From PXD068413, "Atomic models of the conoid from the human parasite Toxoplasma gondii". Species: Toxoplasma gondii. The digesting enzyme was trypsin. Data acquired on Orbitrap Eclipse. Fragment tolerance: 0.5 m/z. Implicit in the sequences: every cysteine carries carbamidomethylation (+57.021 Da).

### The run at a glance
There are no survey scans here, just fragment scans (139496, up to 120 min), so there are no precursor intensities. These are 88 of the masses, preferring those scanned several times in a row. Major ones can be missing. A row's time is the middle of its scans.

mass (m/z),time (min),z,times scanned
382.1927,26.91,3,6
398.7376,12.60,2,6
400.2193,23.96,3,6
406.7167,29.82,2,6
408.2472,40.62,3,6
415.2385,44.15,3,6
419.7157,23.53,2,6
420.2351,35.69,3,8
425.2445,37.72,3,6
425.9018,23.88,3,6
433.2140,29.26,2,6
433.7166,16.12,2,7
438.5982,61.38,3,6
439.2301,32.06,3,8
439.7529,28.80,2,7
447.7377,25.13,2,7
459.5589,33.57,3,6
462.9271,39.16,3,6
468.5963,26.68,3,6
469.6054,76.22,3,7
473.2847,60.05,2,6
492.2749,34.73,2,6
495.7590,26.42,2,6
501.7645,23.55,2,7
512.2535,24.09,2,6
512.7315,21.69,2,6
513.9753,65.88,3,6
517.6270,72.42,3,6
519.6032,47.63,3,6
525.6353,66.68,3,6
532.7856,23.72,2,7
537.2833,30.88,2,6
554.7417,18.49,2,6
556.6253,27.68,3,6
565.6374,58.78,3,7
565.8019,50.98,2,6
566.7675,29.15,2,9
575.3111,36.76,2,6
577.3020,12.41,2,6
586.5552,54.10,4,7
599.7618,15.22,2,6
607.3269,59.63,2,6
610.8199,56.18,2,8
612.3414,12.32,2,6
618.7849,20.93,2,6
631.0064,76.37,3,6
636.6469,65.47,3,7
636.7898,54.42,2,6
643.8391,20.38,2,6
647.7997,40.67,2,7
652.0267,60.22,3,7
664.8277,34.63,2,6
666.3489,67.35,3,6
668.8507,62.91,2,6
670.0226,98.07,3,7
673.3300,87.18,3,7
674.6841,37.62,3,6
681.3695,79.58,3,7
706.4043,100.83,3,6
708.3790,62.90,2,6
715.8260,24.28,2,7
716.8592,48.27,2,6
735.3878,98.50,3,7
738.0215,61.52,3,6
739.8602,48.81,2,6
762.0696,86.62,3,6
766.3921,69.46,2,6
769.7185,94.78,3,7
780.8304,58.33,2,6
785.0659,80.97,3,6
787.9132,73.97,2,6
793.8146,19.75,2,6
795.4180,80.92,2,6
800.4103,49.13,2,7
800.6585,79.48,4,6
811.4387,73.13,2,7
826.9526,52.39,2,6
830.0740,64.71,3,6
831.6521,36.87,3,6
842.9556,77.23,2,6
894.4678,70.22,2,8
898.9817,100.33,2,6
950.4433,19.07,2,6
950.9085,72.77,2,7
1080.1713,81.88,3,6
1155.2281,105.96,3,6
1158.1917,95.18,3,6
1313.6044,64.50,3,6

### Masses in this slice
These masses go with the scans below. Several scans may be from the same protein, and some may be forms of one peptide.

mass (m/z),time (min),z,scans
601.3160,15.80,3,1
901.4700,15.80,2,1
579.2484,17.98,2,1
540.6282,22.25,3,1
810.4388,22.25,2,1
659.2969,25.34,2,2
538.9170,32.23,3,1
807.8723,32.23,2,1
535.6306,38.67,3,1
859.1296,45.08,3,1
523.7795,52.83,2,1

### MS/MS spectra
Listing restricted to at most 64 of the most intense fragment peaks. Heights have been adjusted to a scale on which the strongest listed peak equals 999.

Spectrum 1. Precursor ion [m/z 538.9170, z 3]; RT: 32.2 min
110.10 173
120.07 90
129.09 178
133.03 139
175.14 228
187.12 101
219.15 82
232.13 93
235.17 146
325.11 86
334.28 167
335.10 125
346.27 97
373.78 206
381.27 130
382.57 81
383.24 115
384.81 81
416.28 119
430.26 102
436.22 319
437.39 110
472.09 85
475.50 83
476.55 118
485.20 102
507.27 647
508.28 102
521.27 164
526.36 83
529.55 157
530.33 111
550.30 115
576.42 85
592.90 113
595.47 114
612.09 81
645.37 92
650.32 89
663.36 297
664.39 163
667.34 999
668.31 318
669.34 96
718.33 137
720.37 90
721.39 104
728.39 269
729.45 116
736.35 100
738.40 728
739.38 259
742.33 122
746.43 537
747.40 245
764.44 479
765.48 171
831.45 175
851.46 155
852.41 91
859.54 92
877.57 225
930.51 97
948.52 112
Ranked matches:
* HPEEGLTLACATCR (confidence 99%)
From: B-box zinc finger domain-containing protein (TGME49_271880, S8EYN4)
Ions assigned: 667.34 y5 | 738.40 y6 | 507.27 y4 | 746.43 b7-H2O | 764.44 b7 | 436.22 y3 | 668.31 y5 iso1 | 663.36 b6 | 747.40 b7-H2O iso1 | 175.14 y1 | 877.57 b8 | 373.78 b7-H2O++ | 110.10 imm(H) | 765.48 b7 iso1 | 334.28 y5++ | 664.39 b6 iso1 | 851.46 y7 | 235.17 b2 | 550.30 b5 | 948.52 b9 | 437.39 y3 iso1 | 508.28 y4 iso1 | 930.51 b9-H2O | 645.37 b6-H2O | 852.41 y7 iso1 | 720.37 y6-H2O | 650.32 y5-NH3

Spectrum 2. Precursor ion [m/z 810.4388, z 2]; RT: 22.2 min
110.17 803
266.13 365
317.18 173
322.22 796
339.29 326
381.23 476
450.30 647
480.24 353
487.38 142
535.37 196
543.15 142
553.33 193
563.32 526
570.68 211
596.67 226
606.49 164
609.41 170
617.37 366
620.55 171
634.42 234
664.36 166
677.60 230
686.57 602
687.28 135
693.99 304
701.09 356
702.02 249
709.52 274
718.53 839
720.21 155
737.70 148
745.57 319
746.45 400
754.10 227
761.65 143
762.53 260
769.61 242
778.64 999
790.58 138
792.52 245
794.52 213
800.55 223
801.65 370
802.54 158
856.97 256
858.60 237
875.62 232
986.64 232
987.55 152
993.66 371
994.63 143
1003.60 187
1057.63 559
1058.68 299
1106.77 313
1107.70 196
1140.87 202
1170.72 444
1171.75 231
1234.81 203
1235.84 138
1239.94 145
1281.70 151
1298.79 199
Ranked matches:
* LAHQLAQLQHVM[Oxidation]SK (confidence 99%)
From: B-box zinc finger domain-containing protein (TGME49_271880, S8EYN4)
Ions assigned: 718.53 y12++ | 110.17 imm(H) | 322.22 b3 | 450.30 b4 | 1057.63 y9 | 563.32 b5 | 381.23 y3 | 1170.72 y10 | 801.65 precursor-H2O++ | 617.37 y5 | 480.24 y4 | 693.99 b12++ | 1058.68 y9 iso1 | 762.53 b7 | 858.60 y7 | 634.42 b6 | 875.62 b8 | 986.64 y8 or b9-NH3 | 1171.75 y10 iso1 | 754.10 y13++ | 1298.79 y11 | 535.37 a5 | 1003.60 b9 | 620.55 b11++ | 606.49 a6 | 1281.70 y11-NH3

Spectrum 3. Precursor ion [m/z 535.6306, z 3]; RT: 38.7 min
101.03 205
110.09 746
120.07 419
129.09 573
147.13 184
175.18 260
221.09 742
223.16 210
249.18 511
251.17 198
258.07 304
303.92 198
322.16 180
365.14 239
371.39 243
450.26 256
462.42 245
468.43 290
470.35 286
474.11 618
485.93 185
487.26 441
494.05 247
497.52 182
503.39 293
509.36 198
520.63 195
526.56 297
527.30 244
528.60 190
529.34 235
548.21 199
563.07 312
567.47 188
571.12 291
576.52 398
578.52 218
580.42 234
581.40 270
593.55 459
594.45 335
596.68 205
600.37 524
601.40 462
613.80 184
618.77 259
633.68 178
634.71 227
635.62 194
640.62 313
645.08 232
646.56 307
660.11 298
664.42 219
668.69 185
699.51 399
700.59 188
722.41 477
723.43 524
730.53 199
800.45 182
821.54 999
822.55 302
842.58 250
Ranked matches:
* LAHQLAQLQHVMSK selected as M+1 (confidence 99%)
From: B-box zinc finger domain-containing protein (TGME49_271880, S8EYN4)
Ions assigned: 110.09 imm(H) | 474.11 y12+++ | 129.09 y1-H2O | 571.12 b10++ | 450.26 b4 | 842.58 y7 | 365.14 y3 | 529.34 precursor-H2O+++ | 485.93 y8++ | 147.13 y1 | 322.16 b3

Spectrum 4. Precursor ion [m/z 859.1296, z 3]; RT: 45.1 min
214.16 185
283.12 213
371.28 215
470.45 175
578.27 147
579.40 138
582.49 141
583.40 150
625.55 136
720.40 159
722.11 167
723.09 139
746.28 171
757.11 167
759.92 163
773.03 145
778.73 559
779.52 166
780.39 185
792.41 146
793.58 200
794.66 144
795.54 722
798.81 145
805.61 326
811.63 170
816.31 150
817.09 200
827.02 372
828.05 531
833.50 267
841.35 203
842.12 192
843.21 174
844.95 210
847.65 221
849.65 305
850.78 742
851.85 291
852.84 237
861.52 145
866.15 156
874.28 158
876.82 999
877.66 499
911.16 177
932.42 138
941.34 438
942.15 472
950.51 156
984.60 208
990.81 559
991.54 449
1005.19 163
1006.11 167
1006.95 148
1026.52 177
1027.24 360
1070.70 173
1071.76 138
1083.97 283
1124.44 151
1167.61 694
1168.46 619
Ranked matches:
* QLPANAVEPVHPLTVRPCSHVPR selected as M+1 (confidence 55%)
* something unlisted (confidence 45%)
From: B-box zinc finger domain-containing protein (TGME49_271880, S8EYN4), if the peptide is right
Ions assigned: 876.82 y15++ | 1167.61 y21++ | 778.73 y13++ or y21+++ | 990.81 y17++ or b18++ | 828.05 y14++ | 941.34 y16++ | 371.28 y3 | 214.16 a2 | 1026.52 y18++ | 746.28 y20+++ | 816.31 y22+++ | 578.27 b6-NH3 or y5-NH3

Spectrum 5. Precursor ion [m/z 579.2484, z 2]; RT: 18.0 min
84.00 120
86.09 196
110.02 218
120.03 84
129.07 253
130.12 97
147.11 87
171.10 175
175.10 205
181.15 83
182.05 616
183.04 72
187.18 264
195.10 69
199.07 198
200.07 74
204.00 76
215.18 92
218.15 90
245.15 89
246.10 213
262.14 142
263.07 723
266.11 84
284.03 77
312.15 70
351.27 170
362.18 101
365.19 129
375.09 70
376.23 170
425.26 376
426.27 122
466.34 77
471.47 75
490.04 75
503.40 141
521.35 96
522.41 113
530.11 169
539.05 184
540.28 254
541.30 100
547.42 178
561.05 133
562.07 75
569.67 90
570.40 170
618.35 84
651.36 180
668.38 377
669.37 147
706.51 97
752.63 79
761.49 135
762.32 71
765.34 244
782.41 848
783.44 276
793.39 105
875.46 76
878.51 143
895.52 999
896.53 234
Ranked matches:
* DM[Oxidation]LNQDYSR (confidence 99%)
From: B-box zinc finger domain-containing protein (TGME49_271880, S8EYN4)
Ions assigned: 895.52 y7 | 782.41 y6 | 263.07 b2 | 668.38 y5 | 425.26 y3 | 783.44 y6 iso1 | 540.28 y4 | 765.34 y6-NH3 | 896.53 y7 iso1 | 175.10 y1 | 86.09 imm(L/I) | 651.36 y5-NH3 | 376.23 b3 | 570.40 precursor-H2O++ | 669.37 y5 iso1 | 262.14 y2 | 426.27 y3 iso1 | 541.30 y4 iso1 | 245.15 b2-H2O or y2-NH3 | 618.35 b5

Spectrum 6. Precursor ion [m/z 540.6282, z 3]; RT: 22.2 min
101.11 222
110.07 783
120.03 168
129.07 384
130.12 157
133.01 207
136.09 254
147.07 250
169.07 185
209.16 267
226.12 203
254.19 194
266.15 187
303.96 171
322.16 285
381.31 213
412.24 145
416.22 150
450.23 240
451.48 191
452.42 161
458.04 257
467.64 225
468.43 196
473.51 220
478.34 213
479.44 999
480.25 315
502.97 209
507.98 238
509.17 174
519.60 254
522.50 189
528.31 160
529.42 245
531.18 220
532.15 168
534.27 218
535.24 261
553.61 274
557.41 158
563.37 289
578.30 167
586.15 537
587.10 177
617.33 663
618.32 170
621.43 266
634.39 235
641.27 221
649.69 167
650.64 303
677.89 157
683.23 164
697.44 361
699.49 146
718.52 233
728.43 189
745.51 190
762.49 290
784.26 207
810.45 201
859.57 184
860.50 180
Same neutral mass as scan 2, in a different charge state and at about the same time. Shared peaks include scan 2's b3, b4, b5, b6, b7, y4, y5 and y12++.
Ranked matches:
* LAHQLAQLQHVM[Oxidation]SK (confidence 99%)
From: B-box zinc finger domain-containing protein (TGME49_271880, S8EYN4)
Ions assigned: 479.44 y12+++ | 110.07 imm(H) | 617.33 y5 | 586.15 y10++ | 129.07 y1-H2O | 480.25 y4 | 762.49 b7 | 563.37 b5 | 322.16 b3 | 147.07 y1 | 529.42 y9++ | 450.23 b4 | 634.39 b6 | 718.52 y12++ | 728.43 b13-H2O++ or y6-NH3 | 618.32 y5 iso1

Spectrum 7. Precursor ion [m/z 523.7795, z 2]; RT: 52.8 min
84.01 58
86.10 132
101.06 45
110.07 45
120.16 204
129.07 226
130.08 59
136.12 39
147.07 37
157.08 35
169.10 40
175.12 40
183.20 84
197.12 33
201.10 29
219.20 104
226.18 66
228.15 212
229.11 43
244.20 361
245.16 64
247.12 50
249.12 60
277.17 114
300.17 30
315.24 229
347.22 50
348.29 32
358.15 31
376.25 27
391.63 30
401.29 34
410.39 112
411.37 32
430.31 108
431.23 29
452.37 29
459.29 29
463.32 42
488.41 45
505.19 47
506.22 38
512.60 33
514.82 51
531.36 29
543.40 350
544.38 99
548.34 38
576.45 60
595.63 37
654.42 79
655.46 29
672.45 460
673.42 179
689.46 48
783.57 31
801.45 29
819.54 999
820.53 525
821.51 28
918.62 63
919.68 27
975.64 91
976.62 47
Ranked matches:
* AGVFELDAPK (confidence 99%)
From: B-box zinc finger domain-containing protein (TGME49_271880, S8EYN4)
Ions assigned: 819.54 y7 | 820.53 y7 iso1 | 672.45 y6 | 244.20 y2 | 543.40 y5 | 315.24 y3 | 129.07 b2 | 228.15 b3 | 120.16 imm(F) | 673.42 y6 iso1 | 86.10 imm(L/I) | 410.39 y7++ | 430.31 y4 | 544.38 y5 iso1 | 975.64 y9 | 654.42 y6-H2O | 226.18 y2-H2O | 918.62 y8 | 514.82 precursor-H2O++ | 347.22 a4 | 976.62 y9 iso1 | 101.06 a2 | 488.41 y9++ | 147.07 y1 | 431.23 y4 iso1 | 801.45 y7-H2O | 919.68 y8 iso1

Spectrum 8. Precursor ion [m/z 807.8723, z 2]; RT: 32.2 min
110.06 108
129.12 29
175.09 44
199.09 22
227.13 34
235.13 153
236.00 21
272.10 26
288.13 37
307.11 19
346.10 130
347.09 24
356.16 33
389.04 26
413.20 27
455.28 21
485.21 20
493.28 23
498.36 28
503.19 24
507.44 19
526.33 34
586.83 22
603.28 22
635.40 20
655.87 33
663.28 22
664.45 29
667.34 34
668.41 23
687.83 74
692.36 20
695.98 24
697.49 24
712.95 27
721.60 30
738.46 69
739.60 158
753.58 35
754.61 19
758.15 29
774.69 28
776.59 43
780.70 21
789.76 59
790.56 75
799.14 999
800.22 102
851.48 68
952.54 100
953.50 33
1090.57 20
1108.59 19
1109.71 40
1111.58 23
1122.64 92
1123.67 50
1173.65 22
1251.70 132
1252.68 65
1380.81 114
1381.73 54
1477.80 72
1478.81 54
The same neutral mass as scan 1, at another charge and at about the same time. Shared peaks include that scan's b2, b6, y1, y4, y5, y6 and y7.
Ranked matches:
* HPEEGLTLACATCR (confidence 99%)
From: B-box zinc finger domain-containing protein (TGME49_271880, S8EYN4)
Ions assigned: 799.14 precursor-H2O++ | 739.60 y13++ | 235.13 b2 | 1251.70 y11 | 346.10 b3-H2O | 1380.81 y12 | 952.54 y8 | 1122.64 y10 | 1477.80 y13 | 738.46 y6 | 851.48 y7 | 1381.73 y12 iso1 | 1478.81 y13 iso1 | 1123.67 y10 iso1 | 175.09 y1 | 667.34 y5 | 953.50 y8 iso1 | 493.28 b4 | 663.28 b6 | 635.40 a6 | 1090.57 b10-H2O | 507.44 y4 | 1108.59 b10

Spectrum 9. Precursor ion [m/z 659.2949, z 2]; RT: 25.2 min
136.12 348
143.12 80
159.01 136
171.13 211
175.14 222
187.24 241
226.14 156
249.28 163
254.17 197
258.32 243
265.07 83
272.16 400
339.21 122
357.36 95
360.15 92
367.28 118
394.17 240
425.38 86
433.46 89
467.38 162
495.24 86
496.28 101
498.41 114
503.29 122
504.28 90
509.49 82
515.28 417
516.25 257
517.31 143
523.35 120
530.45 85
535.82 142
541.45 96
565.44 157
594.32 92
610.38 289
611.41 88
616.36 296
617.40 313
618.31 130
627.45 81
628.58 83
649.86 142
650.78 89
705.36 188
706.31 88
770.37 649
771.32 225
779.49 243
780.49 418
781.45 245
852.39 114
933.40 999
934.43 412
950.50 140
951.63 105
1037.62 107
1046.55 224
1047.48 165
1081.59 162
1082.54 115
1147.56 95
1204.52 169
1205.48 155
Ranked matches:
* IGTLYCSECSK (confidence 99%)
From: B-box zinc finger domain-containing protein (TGME49_271880, S8EYN4)
Ions assigned: 933.40 y7 | 770.37 y6 | 934.43 y7 iso1 | 272.16 b3 | 136.12 imm(Y) | 610.38 y5 | 394.17 y3 | 771.32 y6 iso1 | 1046.55 y8 | 171.13 b2 | 254.17 b3-H2O | 1204.52 y10 | 1047.48 y8 iso1 | 467.38 y7++ | 1205.48 y10 iso1 | 523.35 y4 | 367.28 b4-H2O | 1147.56 y9 | 357.36 a4 | 611.41 y5 iso1 | 143.12 a2

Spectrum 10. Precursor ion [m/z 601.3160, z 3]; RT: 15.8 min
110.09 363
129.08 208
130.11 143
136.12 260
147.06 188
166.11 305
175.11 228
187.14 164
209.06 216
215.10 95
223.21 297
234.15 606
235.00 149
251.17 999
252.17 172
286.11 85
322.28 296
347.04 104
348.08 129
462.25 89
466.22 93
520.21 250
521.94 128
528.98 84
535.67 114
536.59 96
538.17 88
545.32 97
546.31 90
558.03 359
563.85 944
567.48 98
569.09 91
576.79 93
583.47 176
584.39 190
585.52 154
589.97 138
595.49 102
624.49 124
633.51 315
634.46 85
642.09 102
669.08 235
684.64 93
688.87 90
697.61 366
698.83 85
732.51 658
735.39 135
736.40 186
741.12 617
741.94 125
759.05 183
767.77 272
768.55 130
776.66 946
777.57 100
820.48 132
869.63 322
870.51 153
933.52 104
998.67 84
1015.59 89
Ranked matches:
* LHASGPNQQHVINTASK (confidence 99%)
From: B-box zinc finger domain-containing protein (TGME49_271880, S8EYN4)
Ions assigned: 251.17 b2 | 776.66 y15++ | 732.51 y7 | 741.12 y14++ | 234.15 y2 | 697.61 y13++ | 110.09 imm(H) | 869.63 y8 | 633.51 y6 | 223.21 a2 | 322.28 b3 | 520.21 y5 | 669.08 y12++ | 129.08 y1-H2O | 147.06 y1 | 870.51 y8 iso1 | 535.67 b10++ | 933.52 b9 | 595.49 precursor-H2O+++ | 642.09 b12++ | 545.32 b6-H2O | 466.22 b5 | 634.46 y6 iso1

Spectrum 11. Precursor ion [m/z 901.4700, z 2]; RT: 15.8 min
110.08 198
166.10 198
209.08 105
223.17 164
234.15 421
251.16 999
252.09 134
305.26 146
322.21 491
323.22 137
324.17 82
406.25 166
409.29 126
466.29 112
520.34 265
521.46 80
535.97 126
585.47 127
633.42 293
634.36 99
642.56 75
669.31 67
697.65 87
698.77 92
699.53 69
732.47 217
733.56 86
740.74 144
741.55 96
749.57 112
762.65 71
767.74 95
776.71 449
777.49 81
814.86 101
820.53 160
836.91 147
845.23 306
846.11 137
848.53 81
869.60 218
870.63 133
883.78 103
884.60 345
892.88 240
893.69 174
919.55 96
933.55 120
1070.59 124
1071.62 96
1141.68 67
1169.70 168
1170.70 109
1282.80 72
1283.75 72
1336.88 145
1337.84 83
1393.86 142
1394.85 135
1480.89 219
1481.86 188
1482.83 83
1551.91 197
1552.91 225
The same neutral mass as scan 10, at another charge and at about the same time. The peaks in common include that scan's y2, y5, y6, y7, y8, y12++, y13++ and y15++.
Ranked matches:
* LHASGPNQQHVINTASK (confidence 99%)
From: B-box zinc finger domain-containing protein (TGME49_271880, S8EYN4)
Ions assigned: 251.16 b2 | 322.21 b3 | 776.71 y15++ | 234.15 y2 | 845.23 y16++ | 633.42 y6 | 520.34 y5 | 892.88 precursor-H2O++ | 1552.91 y15 iso1 | 1480.89 y14 | 869.60 y8 | 732.47 y7 | 110.08 imm(H) | 1551.91 y15 | 1481.86 y14 iso1 | 1169.70 b11 | 406.25 y4 | 223.17 a2 | 305.26 y3 | 1336.88 y12 | 1393.86 y13 | 1394.85 y13 iso1 | 870.63 y8 iso1 | 585.47 b11++ | 535.97 b10++ | 409.29 b4 | 1070.59 b10 | 933.55 b9 | 749.57 b14++ | 466.29 b5 | 1170.70 b11 iso1 | 634.36 y6 iso1 | 1071.62 b10 iso1 | 697.65 y13++ | 733.56 y7 iso1 | 1337.84 y12 iso1 | 521.46 y5 iso1 | 1282.80 b12 | 1283.75 b12 iso1 | 669.31 y12++ | 1141.68 a11

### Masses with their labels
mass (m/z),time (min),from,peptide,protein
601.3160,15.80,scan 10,LHASGPNQQHVINTASK,B-box zinc finger domain-containing protein (S8EYN4)
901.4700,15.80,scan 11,LHASGPNQQHVINTASK,B-box zinc finger domain-containing protein (S8EYN4)
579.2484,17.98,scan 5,DM[Oxidation]LNQDYSR,B-box zinc finger domain-containing protein (S8EYN4)
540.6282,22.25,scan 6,LAHQLAQLQHVM[Oxidation]SK,B-box zinc finger domain-containing protein (S8EYN4)
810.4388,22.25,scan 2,LAHQLAQLQHVM[Oxidation]SK,B-box zinc finger domain-containing protein (S8EYN4)
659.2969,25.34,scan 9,IGTLYCSECSK,B-box zinc finger domain-containing protein (S8EYN4)
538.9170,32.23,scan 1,HPEEGLTLACATCR,B-box zinc finger domain-containing protein (S8EYN4)
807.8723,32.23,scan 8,HPEEGLTLACATCR,B-box zinc finger domain-containing protein (S8EYN4)
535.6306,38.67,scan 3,LAHQLAQLQHVMSK selected as M+1,B-box zinc finger domain-containing protein (S8EYN4)
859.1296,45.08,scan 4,QLPANAVEPVHPLTVRPCSHVPR selected as M+1 (uncertain),"B-box zinc finger domain-containing protein (S8EYN4), if the peptide is right"
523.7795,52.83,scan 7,AGVFELDAPK,B-box zinc finger domain-containing protein (S8EYN4)

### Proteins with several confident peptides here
- Scans 1, 2, 3, 5, 6, 7, 8, 9, 10 and 11: 6 peptides of B-box zinc finger domain-containing protein (TGME49_271880, S8EYN4). These scans cover residues 112-122, 132-158, 196-209 and 240-262 of its 1404 residues. Scan 4 may belong here too.